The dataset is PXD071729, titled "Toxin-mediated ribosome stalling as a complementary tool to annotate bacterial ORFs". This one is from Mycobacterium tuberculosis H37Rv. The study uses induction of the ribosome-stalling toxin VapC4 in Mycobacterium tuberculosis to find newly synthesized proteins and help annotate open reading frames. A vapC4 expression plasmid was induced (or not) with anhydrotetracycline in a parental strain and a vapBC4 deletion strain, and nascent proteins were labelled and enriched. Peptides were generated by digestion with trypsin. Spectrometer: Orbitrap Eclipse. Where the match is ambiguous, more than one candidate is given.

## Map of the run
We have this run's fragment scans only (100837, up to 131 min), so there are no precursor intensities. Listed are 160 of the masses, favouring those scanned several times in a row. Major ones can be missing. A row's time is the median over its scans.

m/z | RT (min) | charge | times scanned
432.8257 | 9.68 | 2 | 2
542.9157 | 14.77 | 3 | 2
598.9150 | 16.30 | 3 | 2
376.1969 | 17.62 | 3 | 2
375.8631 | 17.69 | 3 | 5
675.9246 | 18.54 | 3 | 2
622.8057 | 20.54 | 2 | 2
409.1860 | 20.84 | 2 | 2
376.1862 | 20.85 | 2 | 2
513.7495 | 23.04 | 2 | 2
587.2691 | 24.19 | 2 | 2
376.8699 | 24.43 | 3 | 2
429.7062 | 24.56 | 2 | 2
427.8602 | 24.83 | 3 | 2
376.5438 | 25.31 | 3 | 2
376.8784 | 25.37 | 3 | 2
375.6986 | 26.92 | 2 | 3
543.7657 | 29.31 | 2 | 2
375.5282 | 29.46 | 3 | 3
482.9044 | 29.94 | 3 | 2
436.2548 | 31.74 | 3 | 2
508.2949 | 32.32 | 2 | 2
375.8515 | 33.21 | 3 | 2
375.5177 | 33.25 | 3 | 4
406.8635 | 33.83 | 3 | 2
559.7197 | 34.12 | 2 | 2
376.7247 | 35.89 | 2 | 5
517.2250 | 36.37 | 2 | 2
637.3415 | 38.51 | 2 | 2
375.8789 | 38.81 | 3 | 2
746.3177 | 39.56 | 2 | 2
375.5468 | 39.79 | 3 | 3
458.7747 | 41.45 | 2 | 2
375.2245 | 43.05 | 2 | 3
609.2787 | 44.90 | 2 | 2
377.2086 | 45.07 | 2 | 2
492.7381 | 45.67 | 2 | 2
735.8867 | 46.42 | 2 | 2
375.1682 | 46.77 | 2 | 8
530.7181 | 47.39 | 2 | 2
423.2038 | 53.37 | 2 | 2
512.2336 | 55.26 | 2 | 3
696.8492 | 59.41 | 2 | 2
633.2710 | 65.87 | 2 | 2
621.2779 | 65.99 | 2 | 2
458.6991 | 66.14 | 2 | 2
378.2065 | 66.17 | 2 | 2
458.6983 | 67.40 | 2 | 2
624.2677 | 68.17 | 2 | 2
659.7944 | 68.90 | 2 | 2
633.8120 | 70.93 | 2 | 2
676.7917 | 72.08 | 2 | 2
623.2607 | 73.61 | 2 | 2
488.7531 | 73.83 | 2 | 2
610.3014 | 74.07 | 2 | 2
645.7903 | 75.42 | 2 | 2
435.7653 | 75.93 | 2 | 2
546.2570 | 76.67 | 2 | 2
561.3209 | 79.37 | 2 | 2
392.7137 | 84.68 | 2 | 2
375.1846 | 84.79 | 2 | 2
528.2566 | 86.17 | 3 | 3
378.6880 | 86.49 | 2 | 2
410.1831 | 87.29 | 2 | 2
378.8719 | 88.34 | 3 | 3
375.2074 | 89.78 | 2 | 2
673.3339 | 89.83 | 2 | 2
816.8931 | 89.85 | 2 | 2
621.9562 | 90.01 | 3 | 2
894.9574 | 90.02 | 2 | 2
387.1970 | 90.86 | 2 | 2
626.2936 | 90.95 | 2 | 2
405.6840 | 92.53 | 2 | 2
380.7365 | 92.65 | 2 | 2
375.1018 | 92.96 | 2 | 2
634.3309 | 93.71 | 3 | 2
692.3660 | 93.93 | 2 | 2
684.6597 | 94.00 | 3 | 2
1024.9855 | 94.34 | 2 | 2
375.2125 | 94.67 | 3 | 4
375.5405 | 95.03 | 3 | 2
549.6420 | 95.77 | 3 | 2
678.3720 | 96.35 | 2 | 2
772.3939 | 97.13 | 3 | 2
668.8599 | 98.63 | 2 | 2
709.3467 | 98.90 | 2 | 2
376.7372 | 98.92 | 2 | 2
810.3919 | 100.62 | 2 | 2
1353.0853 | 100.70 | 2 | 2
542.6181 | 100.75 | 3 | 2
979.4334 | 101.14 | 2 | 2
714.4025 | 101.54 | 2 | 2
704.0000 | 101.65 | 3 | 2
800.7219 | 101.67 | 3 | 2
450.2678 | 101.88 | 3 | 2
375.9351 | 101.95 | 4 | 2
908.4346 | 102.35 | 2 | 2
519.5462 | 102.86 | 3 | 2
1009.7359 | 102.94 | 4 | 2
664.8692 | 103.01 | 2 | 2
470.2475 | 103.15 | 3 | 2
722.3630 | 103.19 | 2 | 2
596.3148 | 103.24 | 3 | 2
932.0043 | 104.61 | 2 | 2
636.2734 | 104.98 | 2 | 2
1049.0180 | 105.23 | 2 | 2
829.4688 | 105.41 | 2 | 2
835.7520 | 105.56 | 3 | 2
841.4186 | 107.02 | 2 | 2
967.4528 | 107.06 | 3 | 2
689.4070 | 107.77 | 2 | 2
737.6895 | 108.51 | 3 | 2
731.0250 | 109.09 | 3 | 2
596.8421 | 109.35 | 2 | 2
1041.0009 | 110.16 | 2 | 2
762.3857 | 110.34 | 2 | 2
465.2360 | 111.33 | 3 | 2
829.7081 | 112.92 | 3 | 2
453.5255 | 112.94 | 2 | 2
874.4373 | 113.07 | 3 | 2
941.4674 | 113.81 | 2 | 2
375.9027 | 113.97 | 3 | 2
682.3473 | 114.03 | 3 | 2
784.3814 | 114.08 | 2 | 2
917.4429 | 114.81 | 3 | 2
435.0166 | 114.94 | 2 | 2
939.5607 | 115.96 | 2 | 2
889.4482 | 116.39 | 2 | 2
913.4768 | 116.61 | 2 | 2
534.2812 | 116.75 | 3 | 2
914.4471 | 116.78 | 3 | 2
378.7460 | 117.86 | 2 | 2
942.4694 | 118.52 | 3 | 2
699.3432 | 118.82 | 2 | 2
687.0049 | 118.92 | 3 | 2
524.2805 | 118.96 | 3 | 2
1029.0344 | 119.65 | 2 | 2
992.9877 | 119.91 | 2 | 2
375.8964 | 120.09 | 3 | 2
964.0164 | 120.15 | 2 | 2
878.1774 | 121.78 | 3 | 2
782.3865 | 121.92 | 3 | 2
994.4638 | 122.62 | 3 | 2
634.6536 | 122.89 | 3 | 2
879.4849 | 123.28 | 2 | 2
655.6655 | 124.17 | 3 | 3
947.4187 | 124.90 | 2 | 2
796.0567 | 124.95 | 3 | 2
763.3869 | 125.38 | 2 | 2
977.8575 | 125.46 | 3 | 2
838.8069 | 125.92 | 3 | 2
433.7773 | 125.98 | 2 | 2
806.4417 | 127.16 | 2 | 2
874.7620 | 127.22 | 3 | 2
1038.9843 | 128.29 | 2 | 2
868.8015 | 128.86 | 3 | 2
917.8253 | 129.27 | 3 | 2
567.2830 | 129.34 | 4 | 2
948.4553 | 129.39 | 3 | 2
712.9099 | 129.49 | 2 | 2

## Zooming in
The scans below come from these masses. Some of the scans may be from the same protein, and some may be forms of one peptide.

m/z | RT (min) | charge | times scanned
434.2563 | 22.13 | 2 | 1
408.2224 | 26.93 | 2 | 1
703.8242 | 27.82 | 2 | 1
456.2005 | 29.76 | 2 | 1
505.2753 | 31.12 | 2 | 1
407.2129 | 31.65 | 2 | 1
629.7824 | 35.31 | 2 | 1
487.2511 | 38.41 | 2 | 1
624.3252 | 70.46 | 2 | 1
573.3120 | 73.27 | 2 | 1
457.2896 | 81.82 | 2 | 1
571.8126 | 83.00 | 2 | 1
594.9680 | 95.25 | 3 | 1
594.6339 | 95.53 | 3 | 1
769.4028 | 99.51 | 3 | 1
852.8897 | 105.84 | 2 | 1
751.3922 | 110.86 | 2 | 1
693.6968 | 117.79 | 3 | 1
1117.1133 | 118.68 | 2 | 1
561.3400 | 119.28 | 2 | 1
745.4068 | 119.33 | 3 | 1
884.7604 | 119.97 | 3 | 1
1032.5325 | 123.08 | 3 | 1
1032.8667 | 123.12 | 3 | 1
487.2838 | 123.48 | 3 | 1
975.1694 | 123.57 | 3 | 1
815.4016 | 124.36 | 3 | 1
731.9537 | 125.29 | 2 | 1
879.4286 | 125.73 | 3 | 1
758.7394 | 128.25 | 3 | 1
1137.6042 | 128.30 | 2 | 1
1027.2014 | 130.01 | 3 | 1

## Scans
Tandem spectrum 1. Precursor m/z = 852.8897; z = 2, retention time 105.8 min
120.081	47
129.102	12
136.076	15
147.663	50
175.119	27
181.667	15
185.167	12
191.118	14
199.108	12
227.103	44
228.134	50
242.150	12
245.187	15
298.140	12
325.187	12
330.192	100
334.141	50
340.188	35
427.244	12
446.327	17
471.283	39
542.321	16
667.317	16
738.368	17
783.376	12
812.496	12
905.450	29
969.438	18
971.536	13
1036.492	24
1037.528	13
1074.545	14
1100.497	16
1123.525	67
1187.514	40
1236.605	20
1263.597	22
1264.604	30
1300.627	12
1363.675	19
Best match: FADALSMADNVM[Oxidation]TFR
Reliability: 99%
From: Glutamine synthetase (glnA2, P9WN37)
Annotation: 175.119: y1 +R, 783.376: y6, 969.438: y8 +AD, 1100.497: y9 +M, 1187.514: y10 +S, 1300.627: y11 +L, 334.141: b3 +FAD, 905.450: y8-CH4SO, 1036.492: y9-CH4SO, 1123.525: y10-CH4SO, 1236.605: y11-CH4SO, 191.118: a2, 120.081: immonium F

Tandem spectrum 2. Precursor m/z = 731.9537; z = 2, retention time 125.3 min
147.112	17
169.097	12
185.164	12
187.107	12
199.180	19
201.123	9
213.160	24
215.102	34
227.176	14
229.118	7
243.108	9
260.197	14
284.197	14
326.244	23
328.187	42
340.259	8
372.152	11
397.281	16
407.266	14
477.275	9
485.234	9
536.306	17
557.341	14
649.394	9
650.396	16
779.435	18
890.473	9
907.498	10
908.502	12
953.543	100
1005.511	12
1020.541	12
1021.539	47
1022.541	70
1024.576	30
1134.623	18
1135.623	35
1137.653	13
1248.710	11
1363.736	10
Best match: VLLLAPAVEPALTR
Reliability: 90%
From: Conserved protein (Rv0825c, O53836)
Annotation: 557.341: y5, 953.543: y9, 477.275: y9++, 1024.576: y10 +A, 1137.653: y11 +L, 213.160: b2 +VL, 326.244: b3 +L, 185.164: a2, 340.259: internal LLL
Further peaks fit a co-eluting peptide: VDLLNQEIEFLK (2+, m/z 730.90): 147.112: y1, 215.102: b2, 260.197: y2, 328.187: b3, 407.266: y3, 536.306: y4, 649.394: y5, 1020.541: y8

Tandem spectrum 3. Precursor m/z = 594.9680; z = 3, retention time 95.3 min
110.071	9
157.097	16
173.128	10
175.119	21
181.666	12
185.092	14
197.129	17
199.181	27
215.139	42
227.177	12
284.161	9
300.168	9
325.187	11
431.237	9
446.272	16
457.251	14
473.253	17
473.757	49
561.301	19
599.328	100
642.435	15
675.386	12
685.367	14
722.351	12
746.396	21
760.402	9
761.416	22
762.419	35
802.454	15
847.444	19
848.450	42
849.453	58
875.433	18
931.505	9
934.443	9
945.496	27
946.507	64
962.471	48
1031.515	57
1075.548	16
Best match: AM[Oxidation]GYRELPSSLDSALR isolated at M+1
Reliability: 90%
From: Glutamine synthetase (glnA2, P9WN37)
Annotation: 175.119: y1 +R, 446.272: y4 +SAL, 561.301: y5 +D, 761.416: y7 +SL, 848.450: y8 +S, 945.496: y9 +P, 473.253: y9++, 934.443: b8, 473.757: y9++ 13C, 762.419: y7 13C, 849.453: y8 13C, 946.507: y9 13C

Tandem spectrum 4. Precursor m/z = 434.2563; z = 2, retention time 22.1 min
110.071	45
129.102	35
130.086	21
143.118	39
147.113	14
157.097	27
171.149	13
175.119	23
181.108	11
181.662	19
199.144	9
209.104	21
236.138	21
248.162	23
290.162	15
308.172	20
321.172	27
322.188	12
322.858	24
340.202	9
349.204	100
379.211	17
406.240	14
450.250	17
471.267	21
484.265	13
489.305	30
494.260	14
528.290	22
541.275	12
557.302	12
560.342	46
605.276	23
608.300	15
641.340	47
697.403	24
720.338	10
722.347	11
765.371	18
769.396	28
Best match: AVHALQTK
Reliability: 99%
From: PhoH-like protein (Rv2368c, P9WIA3)
Annotation: 147.113: y1 +K, 248.162: y2 +T, 489.305: y4 +LQ, 560.342: y5 +A, 697.403: y6 +H, 349.204: y6++, 308.172: b3 +AVH, 379.211: b4 +A, 129.102: y1-H2O, 130.086: y1-NH3, 340.202: y6-H2O++, 290.162: b3-H2O, 143.118: a2, 181.108: internal HA-CO, 209.104: internal HA, 322.188: internal HAL, 450.250: internal HALQ, 110.071: immonium H

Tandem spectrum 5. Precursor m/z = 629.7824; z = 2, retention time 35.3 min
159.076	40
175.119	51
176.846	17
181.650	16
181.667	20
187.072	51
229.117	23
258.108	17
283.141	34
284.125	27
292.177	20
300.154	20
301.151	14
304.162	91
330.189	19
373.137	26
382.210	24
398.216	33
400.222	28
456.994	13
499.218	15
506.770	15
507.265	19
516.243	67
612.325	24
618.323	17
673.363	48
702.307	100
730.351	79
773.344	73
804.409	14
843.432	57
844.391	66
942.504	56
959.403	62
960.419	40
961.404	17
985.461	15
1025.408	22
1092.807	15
Best match: GEIDAAGEPDER
Reliability: 99%
From: Probable conserved Mce associated membrane protein (Rv0178, O07422)
Annotation: 175.119: y1 +R, 304.162: y2 +E, 516.243: y4 +PD, 702.307: y6 +GE, 773.344: y7 +A, 959.403: y9 +DA, 187.072: b2 +GE, 300.154: b3 +I, 499.218: y4-NH3, 159.076: a2, 229.117: internal ID, 258.108: internal DAA, 284.125: internal GEP

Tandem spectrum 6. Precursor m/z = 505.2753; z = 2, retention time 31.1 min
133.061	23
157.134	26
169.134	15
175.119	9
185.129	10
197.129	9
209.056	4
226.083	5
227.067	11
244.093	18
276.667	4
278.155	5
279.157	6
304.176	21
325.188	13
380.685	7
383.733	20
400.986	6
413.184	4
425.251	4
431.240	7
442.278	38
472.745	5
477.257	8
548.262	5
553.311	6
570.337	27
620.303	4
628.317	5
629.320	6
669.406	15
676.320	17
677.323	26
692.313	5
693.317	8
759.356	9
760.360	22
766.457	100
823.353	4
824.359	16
Best match: DQPVQPVAR
Reliability: 99%
From: Uncharacterized protein Rv2226 (Rv2226, P9WLH9) (or a close relative)
Annotation: 175.119: y1 +R, 442.278: y4 +PVA, 570.337: y5 +Q, 669.406: y6 +V, 766.457: y7 +P, 383.733: y7++, 244.093: b2 +DQ, 425.251: y4-NH3, 553.311: y5-NH3, 226.083: b2-H2O, 227.067: b2-NH3, 169.134: internal PV-CO, 197.129: internal PV, 325.188: internal QPV

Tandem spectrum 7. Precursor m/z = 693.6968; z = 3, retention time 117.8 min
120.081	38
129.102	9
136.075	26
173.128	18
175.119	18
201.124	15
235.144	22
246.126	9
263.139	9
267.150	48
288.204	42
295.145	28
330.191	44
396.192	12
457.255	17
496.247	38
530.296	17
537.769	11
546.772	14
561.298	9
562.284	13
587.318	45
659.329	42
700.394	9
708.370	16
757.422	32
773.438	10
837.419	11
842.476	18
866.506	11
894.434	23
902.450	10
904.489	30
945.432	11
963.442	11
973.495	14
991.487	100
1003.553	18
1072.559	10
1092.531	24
Best match: YVDAIDANTIVFGIGPAGTGK
Reliability: 90%
From: PhoH-like protein (Rv2368c, P9WIA3)
Annotation: 530.296: y6, 587.318: y7 +G, 700.394: y8 +I, 757.422: y9 +G, 904.489: y10 +F, 1003.553: y11 +V, 263.139: b2 +YV, 562.284: b5 +DAI, 963.442: b9, 129.102: y1-H2O, 945.432: b9-H2O, 235.144: a2, 120.081: immonium F, 136.075: immonium Y
Further peaks fit a co-eluting peptide: FFTPGEFSADLR (2+, m/z 693.84): 175.119: y1, 288.204: y2, 295.145: b2, 396.192: b3, 561.298: y5, 708.370: y6, 894.434: y8, 991.487: y9, 1092.531: y10

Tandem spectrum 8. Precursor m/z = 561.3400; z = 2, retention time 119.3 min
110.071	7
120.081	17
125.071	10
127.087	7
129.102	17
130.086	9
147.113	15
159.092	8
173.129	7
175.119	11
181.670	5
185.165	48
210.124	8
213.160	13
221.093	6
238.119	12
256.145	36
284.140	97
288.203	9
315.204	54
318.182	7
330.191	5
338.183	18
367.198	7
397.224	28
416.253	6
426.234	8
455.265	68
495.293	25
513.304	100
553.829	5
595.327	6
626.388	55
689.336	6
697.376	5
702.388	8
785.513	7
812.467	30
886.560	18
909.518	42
Best match: VLPWIPTPAK
Reliability: 99%
From: Carboxylic ester hydrolase LipN (lipN, P95125)
Annotation: 147.113: y1 +K, 315.204: y3 +PA, 416.253: y4 +T, 513.304: y5 +P, 626.388: y6 +I, 812.467: y7 +W, 909.518: y8 +P, 455.265: y8++, 213.160: b2 +VL, 129.102: y1-H2O, 130.086: y1-NH3, 495.293: y5-H2O, 185.165: a2, 256.145: internal PW-CO, 284.140: internal PW, 367.198: internal PTPA, 397.224: internal LPW, 595.327: internal PWIPT, 159.092: immonium W

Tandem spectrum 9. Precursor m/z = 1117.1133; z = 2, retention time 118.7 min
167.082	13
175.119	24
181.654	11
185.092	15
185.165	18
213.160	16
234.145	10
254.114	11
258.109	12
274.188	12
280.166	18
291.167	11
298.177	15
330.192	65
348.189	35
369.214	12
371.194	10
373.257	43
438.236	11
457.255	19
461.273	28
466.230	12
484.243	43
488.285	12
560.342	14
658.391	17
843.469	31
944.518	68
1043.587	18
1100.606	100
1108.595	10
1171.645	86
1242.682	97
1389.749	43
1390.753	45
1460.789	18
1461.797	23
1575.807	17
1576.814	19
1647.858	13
Best match: VLEQLTSSTQRPYAVVLGGSK
Reliability: 90%
From: Phosphoglycerate kinase (pgk, P9WID1)
Annotation: 234.145: y2 +SK, 291.167: y3 +G, 348.189: y4 +G, 461.273: y5 +L, 560.342: y6 +V, 213.160: b2 +VL, 185.165: a2, 1108.595: precursor-NH3++
Further peaks fit a co-eluting peptide: DSSPSLADAFAAGVTGQGLDVVR (2+, m/z 1117.06): 175.119: y1, 274.188: y2, 373.257: y3, 488.285: y4, 658.391: y6, 843.469: y8, 944.518: y9, 1043.587: y10, 1100.606: y11, 1171.645: y12, 1242.682: y13, 1389.749: y14, 1460.789: y15, 1575.807: y16

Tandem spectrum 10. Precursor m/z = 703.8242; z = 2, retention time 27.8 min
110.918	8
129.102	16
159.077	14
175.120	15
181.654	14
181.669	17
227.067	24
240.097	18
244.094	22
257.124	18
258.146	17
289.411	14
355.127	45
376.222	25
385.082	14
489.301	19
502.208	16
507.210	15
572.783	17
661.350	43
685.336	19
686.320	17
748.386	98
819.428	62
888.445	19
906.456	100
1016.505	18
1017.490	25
Best match: EDQQSASGDLTQK
Reliability: 99%
From: Probable conserved Mce associated membrane protein (Rv0178, O07422)
Annotation: 376.222: y3 +TQK, 489.301: y4 +L, 661.350: y6 +GD, 748.386: y7 +S, 819.428: y8 +A, 906.456: y9 +S, 129.102: y1-H2O, 258.146: y2-NH3, 888.445: y9-H2O, 1016.505: y10-H2O, 1017.490: y10-NH3, 572.783: y11-H2O++, 227.067: b2-H2O, 355.127: b3-H2O, 159.077: internal SA, 244.094: internal DQ, 257.124: internal QQ

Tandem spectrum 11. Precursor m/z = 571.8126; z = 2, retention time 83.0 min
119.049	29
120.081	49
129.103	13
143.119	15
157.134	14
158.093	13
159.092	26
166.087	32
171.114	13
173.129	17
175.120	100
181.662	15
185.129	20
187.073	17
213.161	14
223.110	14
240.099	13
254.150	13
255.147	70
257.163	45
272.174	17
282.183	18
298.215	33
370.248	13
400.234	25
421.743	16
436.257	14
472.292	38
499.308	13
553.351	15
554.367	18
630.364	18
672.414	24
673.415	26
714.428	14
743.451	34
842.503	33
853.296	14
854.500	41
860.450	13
Best match: DGQVISLGTPR
Reliability: 99%
From: Carboxyltransferase domain-containing protein (Rv0263c, P95220)
Annotation: 175.120: y1 +R, 272.174: y2 +P, 630.364: y6, 743.451: y7 +I, 842.503: y8 +V, 158.093: y1-NH3, 255.147: y2-NH3

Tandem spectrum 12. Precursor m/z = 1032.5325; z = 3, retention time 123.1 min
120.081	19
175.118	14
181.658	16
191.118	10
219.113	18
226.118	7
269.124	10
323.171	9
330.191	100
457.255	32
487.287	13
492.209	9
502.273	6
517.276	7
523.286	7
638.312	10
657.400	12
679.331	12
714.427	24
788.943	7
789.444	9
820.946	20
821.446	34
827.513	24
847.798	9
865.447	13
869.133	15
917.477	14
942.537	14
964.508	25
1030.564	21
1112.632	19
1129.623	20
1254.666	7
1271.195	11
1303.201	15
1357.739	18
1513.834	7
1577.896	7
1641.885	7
Best match: FAADSPPQTVDVGAVPNGLM[Oxidation]GLDIGPGSIKR
Reliability: 90%
From: Phosphoglycerate kinase (pgk, P9WID1)
Annotation: 175.118: y1 +R, 657.400: y6, 714.427: y7 +G, 827.513: y8 +I, 942.537: y9 +D, 1112.632: y11 +GL, 820.946: y16++, 219.113: b2 +FA, 492.209: b5 +ADS, 788.943: y16-CH4SO++, 191.118: a2, 269.124: internal PNG, 323.171: internal PPQ, 523.286: internal PPQTV, 638.312: internal PPQTVD, 120.081: immonium F, 789.444: y16-CH4SO++ 13C, 821.446: y16++ 13C
Further peaks fit a co-eluting peptide: DTDGYGVDIVLNSLTGAAQR (2+, m/z 1033.01): 502.273: y5, 917.477: y9, 1030.564: y10, 1357.739: y13, 1513.834: y15

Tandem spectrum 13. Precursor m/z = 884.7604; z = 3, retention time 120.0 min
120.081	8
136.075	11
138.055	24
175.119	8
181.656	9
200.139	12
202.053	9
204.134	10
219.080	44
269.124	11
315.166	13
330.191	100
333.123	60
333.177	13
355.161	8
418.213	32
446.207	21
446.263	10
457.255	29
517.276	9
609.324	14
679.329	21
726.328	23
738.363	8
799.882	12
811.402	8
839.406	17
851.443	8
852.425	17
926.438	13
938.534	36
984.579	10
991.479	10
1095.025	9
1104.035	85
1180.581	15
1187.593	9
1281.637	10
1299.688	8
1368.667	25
Best match: AM[Oxidation]NIPEGAFSHISTGGGASLEYLEGK
Reliability: 90%
From: Phosphoglycerate kinase (pgk, P9WID1)
Annotation: 204.134: y2 +GK, 333.177: y3 +E, 446.263: y4 +L, 609.324: y5 +Y, 738.363: y6 +E, 851.443: y7 +L, 1180.581: y12, 1281.637: y13 +T, 1368.667: y14 +S, 1104.035: y22++, 219.080: b2 +AM[Oxidation], 333.123: b3 +N, 446.207: b4 +I, 315.166: y3-H2O, 1095.025: y22-H2O++, 269.124: b3-CH4SO, 418.213: a4, 355.161: internal PEGA, 120.081: immonium F, 136.075: immonium Y

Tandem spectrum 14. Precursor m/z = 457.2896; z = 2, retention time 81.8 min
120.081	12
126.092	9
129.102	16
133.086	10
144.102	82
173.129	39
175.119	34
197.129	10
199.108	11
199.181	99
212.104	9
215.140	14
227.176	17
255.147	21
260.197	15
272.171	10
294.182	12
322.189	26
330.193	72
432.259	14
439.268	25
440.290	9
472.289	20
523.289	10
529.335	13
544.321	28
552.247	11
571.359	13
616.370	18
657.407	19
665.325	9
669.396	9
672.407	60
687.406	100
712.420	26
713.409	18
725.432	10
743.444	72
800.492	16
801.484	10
Best match: IIASAPTLK
Reliability: 99%
From: Phosphoglycerate kinase (pgk, P9WID1)
Annotation: 260.197: y2 +LK, 529.335: y5 +APT, 616.370: y6 +S, 687.406: y7 +A, 800.492: y8 +I, 227.176: b2 +II, 129.102: y1-H2O, 440.290: y4-H2O, 669.396: y7-H2O, 199.181: a2

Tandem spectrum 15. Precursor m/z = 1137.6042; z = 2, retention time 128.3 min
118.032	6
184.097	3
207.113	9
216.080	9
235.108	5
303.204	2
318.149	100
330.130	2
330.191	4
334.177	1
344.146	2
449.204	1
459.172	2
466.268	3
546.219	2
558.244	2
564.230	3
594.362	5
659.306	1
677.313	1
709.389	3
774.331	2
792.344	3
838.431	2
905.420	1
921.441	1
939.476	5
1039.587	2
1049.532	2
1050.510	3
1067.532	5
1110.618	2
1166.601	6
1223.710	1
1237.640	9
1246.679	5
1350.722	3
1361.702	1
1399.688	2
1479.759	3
Best match: SVIIDGNTLDPTLQLMLSTSR
Reliability: 60%
From: Carboxylic ester hydrolase LipN (lipN, P95125), if the peptide is right
Annotation: 1246.679: y11, 1361.702: y12 +D

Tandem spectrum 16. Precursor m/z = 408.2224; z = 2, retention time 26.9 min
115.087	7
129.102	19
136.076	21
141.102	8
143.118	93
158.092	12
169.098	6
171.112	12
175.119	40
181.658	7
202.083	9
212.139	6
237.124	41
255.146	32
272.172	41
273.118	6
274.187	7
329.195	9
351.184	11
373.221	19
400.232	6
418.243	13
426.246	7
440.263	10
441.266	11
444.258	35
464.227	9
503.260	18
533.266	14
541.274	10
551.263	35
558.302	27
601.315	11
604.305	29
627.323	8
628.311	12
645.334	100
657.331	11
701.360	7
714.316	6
Best match: GLSNATPR
Reliability: 99%
From: Resuscitation-promoting factor RpfA (rpfA, P9WG31)
Annotation: 175.119: y1 +R, 272.172: y2 +P, 373.221: y3 +T, 444.258: y4 +A, 558.302: y5 +N, 645.334: y6 +S, 171.112: b2 +GL, 158.092: y1-NH3, 255.146: y2-NH3, 426.246: y4-H2O, 541.274: y5-NH3, 627.323: y6-H2O, 628.311: y6-NH3, 143.118: a2, 202.083: internal SN, 273.118: internal SNA
Further peaks fit a co-eluting peptide: LPADTAAR (2+, m/z 407.73): 418.243: y4, 533.266: y5, 604.305: y6, 701.360: y7

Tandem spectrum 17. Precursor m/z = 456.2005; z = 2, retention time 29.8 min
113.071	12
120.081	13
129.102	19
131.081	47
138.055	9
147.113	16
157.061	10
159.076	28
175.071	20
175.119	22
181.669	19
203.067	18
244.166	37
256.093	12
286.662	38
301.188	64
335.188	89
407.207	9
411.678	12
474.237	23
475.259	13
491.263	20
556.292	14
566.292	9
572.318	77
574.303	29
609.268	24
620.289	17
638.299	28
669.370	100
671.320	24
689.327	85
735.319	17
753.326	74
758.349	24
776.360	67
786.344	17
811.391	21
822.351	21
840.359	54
Best match: ASSWVTC[Carbamidomethyl]T
Reliability: 45%
Alternatives: DSVSDTMR isolated at M+1 (10%)
More than one sequence is compatible with the scan.
From: Uncharacterized protein (ERS007661_04190, A0A655FZ18), if the peptide is right
Annotation (best match): 753.326: y6, 840.359: y7 +S, 159.076: b2 +AS, 735.319: y6-H2O, 822.351: y7-H2O, 131.081: a2

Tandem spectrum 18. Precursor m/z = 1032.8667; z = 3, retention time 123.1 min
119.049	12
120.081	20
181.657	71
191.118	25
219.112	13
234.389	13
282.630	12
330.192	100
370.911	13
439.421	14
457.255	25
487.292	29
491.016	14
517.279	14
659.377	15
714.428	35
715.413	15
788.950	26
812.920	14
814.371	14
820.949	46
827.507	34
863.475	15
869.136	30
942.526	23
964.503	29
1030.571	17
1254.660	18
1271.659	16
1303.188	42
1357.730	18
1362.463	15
Best match: FAADSPPQTVDVGAVPNGLM[Oxidation]GLDIGPGSIKR isolated at M+1
Reliability: 50%
Alternatives: FAADSPPQ[Deamidated]TVDVGAVPNGLM[Oxidation]GLDIGPGSIKR (5%)
The 1 Da shift has two readings: isotope or deamidation.
From: Phosphoglycerate kinase (pgk, P9WID1), if the peptide is right
Annotation (best match): 714.428: y7, 827.507: y8 +I, 942.526: y9 +D, 820.949: y16++, 219.112: b2 +FA, 814.371: b8, 191.118: a2, 120.081: immonium F

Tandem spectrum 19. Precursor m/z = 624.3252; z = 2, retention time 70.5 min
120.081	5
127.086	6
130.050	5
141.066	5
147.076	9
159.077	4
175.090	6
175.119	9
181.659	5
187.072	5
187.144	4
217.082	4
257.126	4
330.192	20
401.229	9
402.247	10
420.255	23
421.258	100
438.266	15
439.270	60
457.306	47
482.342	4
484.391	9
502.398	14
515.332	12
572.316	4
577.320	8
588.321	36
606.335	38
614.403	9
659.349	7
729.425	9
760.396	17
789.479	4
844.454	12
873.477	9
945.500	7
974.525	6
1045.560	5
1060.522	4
Best match: AMATLTSAQTPR
Reliability: 90%
From: Conserved protein (Rv0825c, O53836)
Annotation: 175.119: y1 +R, 572.316: y5, 659.349: y6 +S, 760.396: y7 +T, 873.477: y8 +L, 974.525: y9 +T, 1045.560: y10 +A, 175.090: a2
Further peaks fit a co-eluting peptide: ADDTDDVILNR (2+, m/z 623.80): 187.072: b2, 402.247: y3, 515.332: y4, 729.425: y6, 844.454: y7, 945.500: y8, 1060.522: y9

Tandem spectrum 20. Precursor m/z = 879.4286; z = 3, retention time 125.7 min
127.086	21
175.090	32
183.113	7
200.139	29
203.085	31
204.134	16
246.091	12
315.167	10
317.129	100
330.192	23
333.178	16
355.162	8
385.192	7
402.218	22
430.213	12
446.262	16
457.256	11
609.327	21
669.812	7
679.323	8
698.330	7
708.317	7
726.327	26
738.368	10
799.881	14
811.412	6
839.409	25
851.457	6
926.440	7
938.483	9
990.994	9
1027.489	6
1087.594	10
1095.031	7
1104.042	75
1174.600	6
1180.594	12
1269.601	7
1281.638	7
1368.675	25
Compared with scan 13, this peptide measures about 16.00 Da lighter. Recurring here: that scan's y4, y5, y6, y7, y12, y13, y14 and y22++. Moved by the same mass: scan 13's b2 to 203.085, b3 to 317.129, b4 to 430.213.
Best match: AMNIPEGAFSHISTGGGASLEYLEGK
Reliability: 99%
From: Phosphoglycerate kinase (pgk, P9WID1)
Annotation: 204.134: y2 +GK, 333.178: y3 +E, 446.262: y4 +L, 609.327: y5 +Y, 738.368: y6 +E, 851.457: y7 +L, 938.483: y8 +S, 1180.594: y12, 1281.638: y13 +T, 1368.675: y14 +S, 990.994: y20++, 1104.042: y22++ +PE, 203.085: b2 +AM, 317.129: b3 +N, 430.213: b4 +I, 315.167: y3-H2O, 1095.031: y22-H2O++, 669.812: b13-NH3++, 175.090: a2, 402.218: a4, 246.091: internal MN, 355.162: internal PEGA

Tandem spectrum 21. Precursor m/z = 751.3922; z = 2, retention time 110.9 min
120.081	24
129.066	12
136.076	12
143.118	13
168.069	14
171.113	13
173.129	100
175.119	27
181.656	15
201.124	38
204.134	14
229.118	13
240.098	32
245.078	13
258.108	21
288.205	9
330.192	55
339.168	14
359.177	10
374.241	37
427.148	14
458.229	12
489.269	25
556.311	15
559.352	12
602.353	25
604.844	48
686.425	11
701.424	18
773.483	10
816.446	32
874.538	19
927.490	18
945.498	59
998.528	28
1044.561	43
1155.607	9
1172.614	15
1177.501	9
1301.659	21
Best match: TVEQVEDVLDGLGK
Reliability: 99%
From: ATPase (Rv1444c, O06815)
Annotation: 204.134: y2 +GK, 374.241: y4 +GL, 489.269: y5 +D, 602.353: y6 +L, 701.424: y7 +V, 816.446: y8 +D, 945.498: y9 +E, 1044.561: y10 +V, 1172.614: y11 +Q, 1301.659: y12 +E, 201.124: b2 +TV, 458.229: b4 +EQ, 927.490: y9-H2O, 1155.607: y11-NH3, 173.129: a2, 143.118: internal GL-CO, 171.113: internal GL, 229.118: internal VE, 240.098: internal EQ-H2O, 245.078: internal ED, 258.108: internal EQ

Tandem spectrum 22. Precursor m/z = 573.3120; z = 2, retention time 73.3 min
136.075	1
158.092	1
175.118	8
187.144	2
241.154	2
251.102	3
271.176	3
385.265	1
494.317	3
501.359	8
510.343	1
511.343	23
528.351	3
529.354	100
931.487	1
Best match: TLTQAALNADK
Reliability: 60%
From: ATPase (Rv1444c, O06815), if the peptide is right
Annotation: 931.487: y9, 187.144: a2

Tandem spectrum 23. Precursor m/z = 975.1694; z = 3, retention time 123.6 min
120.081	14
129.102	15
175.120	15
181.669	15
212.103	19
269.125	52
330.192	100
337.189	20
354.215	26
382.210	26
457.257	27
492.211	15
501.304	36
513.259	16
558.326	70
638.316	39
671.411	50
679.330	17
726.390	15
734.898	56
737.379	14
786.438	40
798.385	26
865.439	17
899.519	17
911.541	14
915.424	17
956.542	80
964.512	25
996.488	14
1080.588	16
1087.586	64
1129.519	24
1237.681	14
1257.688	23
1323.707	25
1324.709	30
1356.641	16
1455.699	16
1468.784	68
Best match: FAADSPPQTVDVGAVPNGLMGLDIGPGSIK
Reliability: 90%
From: Phosphoglycerate kinase (pgk, P9WID1)
Annotation: 501.304: y5, 558.326: y6 +G, 671.411: y7 +I, 786.438: y8 +D, 899.519: y9 +L, 956.542: y10 +G, 1087.586: y11 +M, 1257.688: y13 +GL, 1468.784: y15 +PN, 734.898: y15++, 492.211: b5, 915.424: b9, 1129.519: b11 +VD, 1356.641: b14 +VGA, 129.102: y1-H2O, 726.390: y15-NH3++, 996.488: b10-H2O, 212.103: internal PN, 269.125: internal PNG, 382.210: internal AVPN, 638.316: internal PPQTVD, 120.081: immonium F

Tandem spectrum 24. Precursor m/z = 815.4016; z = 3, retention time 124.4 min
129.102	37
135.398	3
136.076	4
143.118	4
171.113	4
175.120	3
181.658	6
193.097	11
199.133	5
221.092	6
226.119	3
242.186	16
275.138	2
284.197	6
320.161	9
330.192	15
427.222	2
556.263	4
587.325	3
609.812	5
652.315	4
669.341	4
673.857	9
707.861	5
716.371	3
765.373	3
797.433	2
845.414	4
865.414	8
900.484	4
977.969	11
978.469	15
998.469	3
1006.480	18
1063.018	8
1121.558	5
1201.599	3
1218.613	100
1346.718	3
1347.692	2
Best match: GYVLGPQAEDNVWDLTPEERR
Reliability: 99%
From: Glutamine synthetase (glnA2, P9WN37)
Annotation: 175.120: y1 +R, 900.484: y7, 1201.599: y9 +WD, 707.861: y11++ +NV, 765.373: y12++ +D, 865.414: y14++ +AE, 977.969: y16++ +PQ, 1006.480: y17++ +G, 1063.018: y18++ +L, 221.092: b2 +GY, 320.161: b3 +V, 587.325: b6 +LGP, 193.097: a2, 427.222: internal DLTP, 136.076: immonium Y, 978.469: y16++ 13C
Further peaks fit a co-eluting peptide: GLLKPIYEENQLGR (2+, m/z 815.45): 171.113: b2, 284.197: b3, 716.371: y6, 845.414: y7, 1121.558: y9, 1218.613: y10, 1346.718: y11

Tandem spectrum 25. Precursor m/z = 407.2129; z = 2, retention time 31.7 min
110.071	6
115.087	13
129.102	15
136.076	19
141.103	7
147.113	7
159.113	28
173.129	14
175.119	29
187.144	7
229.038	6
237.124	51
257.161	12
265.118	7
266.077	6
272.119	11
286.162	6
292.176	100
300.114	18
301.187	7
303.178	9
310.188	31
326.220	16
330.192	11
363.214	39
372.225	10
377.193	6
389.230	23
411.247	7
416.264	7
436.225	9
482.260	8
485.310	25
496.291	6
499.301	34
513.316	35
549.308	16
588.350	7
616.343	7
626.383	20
Best match: TYLAM[Oxidation]AK
Reliability: 98%
From: PhoH-like protein (Rv2368c, P9WIA3)
Annotation: 147.113: y1 +K, 436.225: y4 +AM[Oxidation]A, 549.308: y5 +L, 265.118: b2 +TY, 129.102: y1-H2O, 301.187: y3-CH4SO, 372.225: y4-CH4SO, 485.310: y5-CH4SO, 237.124: a2, 136.076: immonium Y

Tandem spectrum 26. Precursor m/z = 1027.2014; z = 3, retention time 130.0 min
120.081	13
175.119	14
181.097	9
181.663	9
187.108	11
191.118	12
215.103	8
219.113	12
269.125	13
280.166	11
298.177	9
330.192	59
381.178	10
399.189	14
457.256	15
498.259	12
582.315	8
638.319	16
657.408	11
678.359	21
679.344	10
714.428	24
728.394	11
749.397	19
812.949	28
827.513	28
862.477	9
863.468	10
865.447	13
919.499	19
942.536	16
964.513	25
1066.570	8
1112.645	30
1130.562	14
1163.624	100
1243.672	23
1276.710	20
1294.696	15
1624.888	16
Relative to scan 12, the neutral mass is about 15.99 Da lighter. Recurring here: that scan's b2, y1, y6, y7, y8, y9 and y11. Shifted by that mass, divided by the ion's charge: that scan's y16++ to 812.949.
Best match: FAADSPPQTVDVGAVPNGLMGLDIGPGSIKR
Reliability: 90%
From: Phosphoglycerate kinase (pgk, P9WID1)
Annotation: 175.119: y1 +R, 657.408: y6, 714.428: y7 +G, 827.513: y8 +I, 942.536: y9 +D, 1112.645: y11 +GL, 1243.672: y12 +M, 1624.888: y16, 812.949: y16++, 862.477: y17++ +V, 1294.696: y26++, 219.113: b2 +FA, 191.118: a2, 269.125: internal PNG, 638.319: internal PPQTVD, 120.081: immonium F

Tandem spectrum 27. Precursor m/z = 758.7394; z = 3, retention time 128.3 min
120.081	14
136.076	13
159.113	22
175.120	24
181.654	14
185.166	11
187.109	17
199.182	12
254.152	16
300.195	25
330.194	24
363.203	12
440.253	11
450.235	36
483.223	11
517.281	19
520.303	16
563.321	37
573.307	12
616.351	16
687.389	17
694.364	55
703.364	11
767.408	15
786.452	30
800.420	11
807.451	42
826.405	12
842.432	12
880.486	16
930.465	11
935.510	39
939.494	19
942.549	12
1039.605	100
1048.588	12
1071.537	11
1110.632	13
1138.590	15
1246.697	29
Best match: SVIIDGNTLDPTLQLMLSTSR
Reliability: 99%
From: Carboxylic ester hydrolase LipN (lipN, P95125)
Annotation: 175.120: y1 +R, 363.203: y3 +TS, 450.235: y4 +S, 563.321: y5 +L, 694.364: y6 +M, 807.451: y7 +L, 935.510: y8 +Q, 1048.588: y9 +L, 1246.697: y11 +PT, 187.109: b2 +SV, 300.195: b3 +I, 800.420: b8, 159.113: a2, 440.253: internal PTLQ
Further peaks fit a co-eluting peptide: TAPVEGGDVLLLAPGVVAVGVGER (3+, m/z 759.09): 517.281: y5, 616.351: y6, 687.389: y7, 786.452: y8, 826.405: b9, 939.494: b10, 942.549: y10, 1039.605: y11, 1110.632: y12

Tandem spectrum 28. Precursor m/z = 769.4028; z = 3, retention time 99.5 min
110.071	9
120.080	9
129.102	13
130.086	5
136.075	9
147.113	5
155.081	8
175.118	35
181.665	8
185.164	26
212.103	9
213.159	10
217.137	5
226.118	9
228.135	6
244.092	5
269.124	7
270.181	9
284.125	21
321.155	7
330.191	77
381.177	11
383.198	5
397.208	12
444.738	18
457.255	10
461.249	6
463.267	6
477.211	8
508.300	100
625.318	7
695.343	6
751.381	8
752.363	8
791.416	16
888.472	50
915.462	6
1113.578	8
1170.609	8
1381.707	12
Best match: VLGATSPGELPNGPQPPADPVHR
Reliability: 90%
From: Uncharacterized protein Rv2226 (Rv2226, P9WLH9) (or a close relative)
Annotation: 175.118: y1 +R, 508.300: y4 +PVH, 791.416: y7 +PAD, 888.472: y8 +P, 444.738: y8++, 1113.578: y10 +PQ, 1170.609: y11 +G, 1381.707: y13 +PN, 213.159: b2 +VL, 270.181: b3 +G, 185.164: a2, 155.081: internal PG, 212.103: internal PN, 226.118: internal PQ, 269.124: internal PNG, 284.125: internal PGE, 381.177: internal PPAD, 397.208: internal PGEL, 110.071: immonium H

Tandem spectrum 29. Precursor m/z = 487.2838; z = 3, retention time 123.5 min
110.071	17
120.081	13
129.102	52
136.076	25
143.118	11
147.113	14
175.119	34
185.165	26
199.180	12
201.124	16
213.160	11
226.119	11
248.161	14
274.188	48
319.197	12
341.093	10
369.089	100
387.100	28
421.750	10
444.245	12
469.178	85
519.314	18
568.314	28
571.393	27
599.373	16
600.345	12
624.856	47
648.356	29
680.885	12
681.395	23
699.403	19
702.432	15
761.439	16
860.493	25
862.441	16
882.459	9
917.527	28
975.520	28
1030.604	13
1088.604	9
Best match: VSDKLGVIESLATK
Reliability: 99%
From: Phosphoglycerate kinase (pgk, P9WID1)
Annotation: 147.113: y1 +K, 248.161: y2 +T, 319.197: y3 +A, 519.314: y5 +SL, 648.356: y6 +E, 761.439: y7 +I, 917.527: y9 +GV, 1030.604: y10 +L, 680.885: y13++ +SDK, 699.403: b7, 129.102: y1-H2O, 421.750: y8-H2O++, 681.395: b7-H2O, 444.245: internal SDKL

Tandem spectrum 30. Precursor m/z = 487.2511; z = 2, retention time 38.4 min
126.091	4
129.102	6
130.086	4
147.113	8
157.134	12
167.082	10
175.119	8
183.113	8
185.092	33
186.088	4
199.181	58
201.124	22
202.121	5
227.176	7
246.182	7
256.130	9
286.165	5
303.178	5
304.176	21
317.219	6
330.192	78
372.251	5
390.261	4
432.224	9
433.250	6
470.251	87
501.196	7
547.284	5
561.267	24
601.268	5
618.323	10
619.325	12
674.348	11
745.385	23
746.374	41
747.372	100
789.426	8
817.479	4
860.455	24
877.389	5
Best match: EVALEEGAR
Reliability: 90%
From: Glutamine synthetase (glnA2, P9WN37)
Annotation: 175.119: y1 +R, 303.178: y3 +GA, 432.224: y4 +E, 561.267: y5 +E, 674.348: y6 +L, 745.385: y7 +A, 201.124: a2

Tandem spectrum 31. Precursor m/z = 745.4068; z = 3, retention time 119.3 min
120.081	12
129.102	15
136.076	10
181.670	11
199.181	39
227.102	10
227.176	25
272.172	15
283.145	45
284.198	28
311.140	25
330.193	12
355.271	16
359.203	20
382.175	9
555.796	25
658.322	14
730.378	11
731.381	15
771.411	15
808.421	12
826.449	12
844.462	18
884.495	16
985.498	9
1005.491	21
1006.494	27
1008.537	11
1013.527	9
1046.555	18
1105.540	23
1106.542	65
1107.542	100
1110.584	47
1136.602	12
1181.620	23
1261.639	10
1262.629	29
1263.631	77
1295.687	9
Best match: no reliable match

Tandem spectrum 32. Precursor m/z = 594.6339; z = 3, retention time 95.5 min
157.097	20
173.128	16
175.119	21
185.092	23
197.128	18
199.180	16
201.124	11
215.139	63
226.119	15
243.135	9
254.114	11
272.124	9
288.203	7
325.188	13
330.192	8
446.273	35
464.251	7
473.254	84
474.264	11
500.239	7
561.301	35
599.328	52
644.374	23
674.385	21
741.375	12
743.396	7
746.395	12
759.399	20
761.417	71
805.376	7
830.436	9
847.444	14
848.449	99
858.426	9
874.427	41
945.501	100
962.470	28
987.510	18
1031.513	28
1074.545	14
Best match: AM[Oxidation]GYRELPSSLDSALR
Reliability: 99%
From: Glutamine synthetase (glnA2, P9WN37)
Annotation: 175.119: y1 +R, 288.203: y2 +L, 446.273: y4 +SA, 561.301: y5 +D, 674.385: y6 +L, 761.417: y7 +S, 848.449: y8 +S, 945.501: y9 +P, 473.254: y9++, 830.436: y8-H2O, 464.251: y9-H2O++, 157.097: internal PS-CO, 173.128: internal SL-CO, 185.092: internal PS, 201.124: internal SL, 215.139: internal EL-CO, 243.135: internal EL, 254.114: internal PSS-H2O, 272.124: internal PSS, 500.239: internal PSSLD

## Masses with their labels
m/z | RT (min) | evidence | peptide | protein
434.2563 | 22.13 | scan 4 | AVHALQTK | Rv2368c
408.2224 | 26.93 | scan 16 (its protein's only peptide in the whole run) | GLSNATPR | rpfA (rests on one peptide)
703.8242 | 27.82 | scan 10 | EDQQSASGDLTQK | Probable conserved Mce associated membrane protein (O07422)
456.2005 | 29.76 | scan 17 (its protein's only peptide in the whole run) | ASSWVTC[Carbamidomethyl]T (only a guess) | Uncharacterized protein (A0A655FZ18), if the peptide is right (rests on one peptide)
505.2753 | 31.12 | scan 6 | DQPVQPVAR | Rv2226 (or a close relative)
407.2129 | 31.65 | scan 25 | TYLAM[Oxidation]AK | Rv2368c
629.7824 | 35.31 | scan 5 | GEIDAAGEPDER | Probable conserved Mce associated membrane protein (O07422)
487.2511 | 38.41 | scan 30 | EVALEEGAR | glnA2
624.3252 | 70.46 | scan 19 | AMATLTSAQTPR | Conserved protein (O53836)
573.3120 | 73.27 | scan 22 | TLTQAALNADK (uncertain) | ATPase (O06815), if the peptide is right
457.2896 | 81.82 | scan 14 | IIASAPTLK | pgk
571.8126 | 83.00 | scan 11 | DGQVISLGTPR | Carboxyltransferase domain-containing protein (P95220)
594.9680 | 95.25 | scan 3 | AM[Oxidation]GYRELPSSLDSALR isolated at M+1 | glnA2
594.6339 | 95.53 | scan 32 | AM[Oxidation]GYRELPSSLDSALR | glnA2
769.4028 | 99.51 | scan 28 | VLGATSPGELPNGPQPPADPVHR | Rv2226 (or a close relative)
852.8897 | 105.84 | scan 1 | FADALSMADNVM[Oxidation]TFR | glnA2
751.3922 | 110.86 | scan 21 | TVEQVEDVLDGLGK | ATPase (O06815)
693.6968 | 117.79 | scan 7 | YVDAIDANTIVFGIGPAGTGK | Rv2368c
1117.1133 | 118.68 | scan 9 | VLEQLTSSTQRPYAVVLGGSK | pgk
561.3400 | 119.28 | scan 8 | VLPWIPTPAK | lipN
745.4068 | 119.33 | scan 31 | no label | -
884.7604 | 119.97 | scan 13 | AM[Oxidation]NIPEGAFSHISTGGGASLEYLEGK | pgk
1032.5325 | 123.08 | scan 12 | FAADSPPQTVDVGAVPNGLM[Oxidation]GLDIGPGSIKR | pgk
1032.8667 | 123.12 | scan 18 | FAADSPPQTVDVGAVPNGLM[Oxidation]GLDIGPGSIKR isolated at M+1 (only a guess) | pgk, if the peptide is right
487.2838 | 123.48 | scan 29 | VSDKLGVIESLATK | pgk
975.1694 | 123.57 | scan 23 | FAADSPPQTVDVGAVPNGLMGLDIGPGSIK | pgk
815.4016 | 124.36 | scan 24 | GYVLGPQAEDNVWDLTPEERR | glnA2
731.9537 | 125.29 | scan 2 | VLLLAPAVEPALTR | Conserved protein (O53836)
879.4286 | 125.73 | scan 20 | AMNIPEGAFSHISTGGGASLEYLEGK | pgk
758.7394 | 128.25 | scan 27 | SVIIDGNTLDPTLQLMLSTSR | lipN
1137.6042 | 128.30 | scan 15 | SVIIDGNTLDPTLQLMLSTSR (uncertain) | lipN, if the peptide is right
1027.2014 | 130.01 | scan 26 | FAADSPPQTVDVGAVPNGLMGLDIGPGSIKR | pgk

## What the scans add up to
- Scans 1, 3, 24, 30 and 32: 4 peptides of Glutamine synthetase (glnA2, P9WN37). These scans cover residues 201-215, 220-228 and 364-400 of its 446 residues.
- Scans 2 and 19: 2 peptides of Conserved protein (Rv0825c, O53836). These scans cover residues 80-91 and 110-123 of its 213 residues.
- Scans 4, 7 and 25: 3 peptides of PhoH-like protein (Rv2368c, P9WIA3). These scans cover residues 136-171 of its 352 residues.
- Scans 5 and 10: 2 peptides of Probable conserved Mce associated membrane protein (Rv0178, O07422). These scans cover residues 2-14 and 34-45 of its 244 residues.
- Scans 6 and 28: 2 peptides of Uncharacterized protein Rv2226 (Rv2226, P9WLH9). These scans cover residues 115-123 and 215-237 of its 513 residues. Each could also come from a close relative.
- Scans 8 and 27: 2 peptides of Carboxylic ester hydrolase LipN (lipN, P95125). These scans cover residues 36-45 and 53-73 of its 376 residues. Scan 15 may belong here too.
- Scans 9, 12, 13, 14, 20, 23, 26 and 29: 6 peptides of Phosphoglycerate kinase (pgk, P9WID1). These scans cover residues 41-49, 188-222, 280-310 and 369-394 of its 412 residues. Scan 18 may belong here too.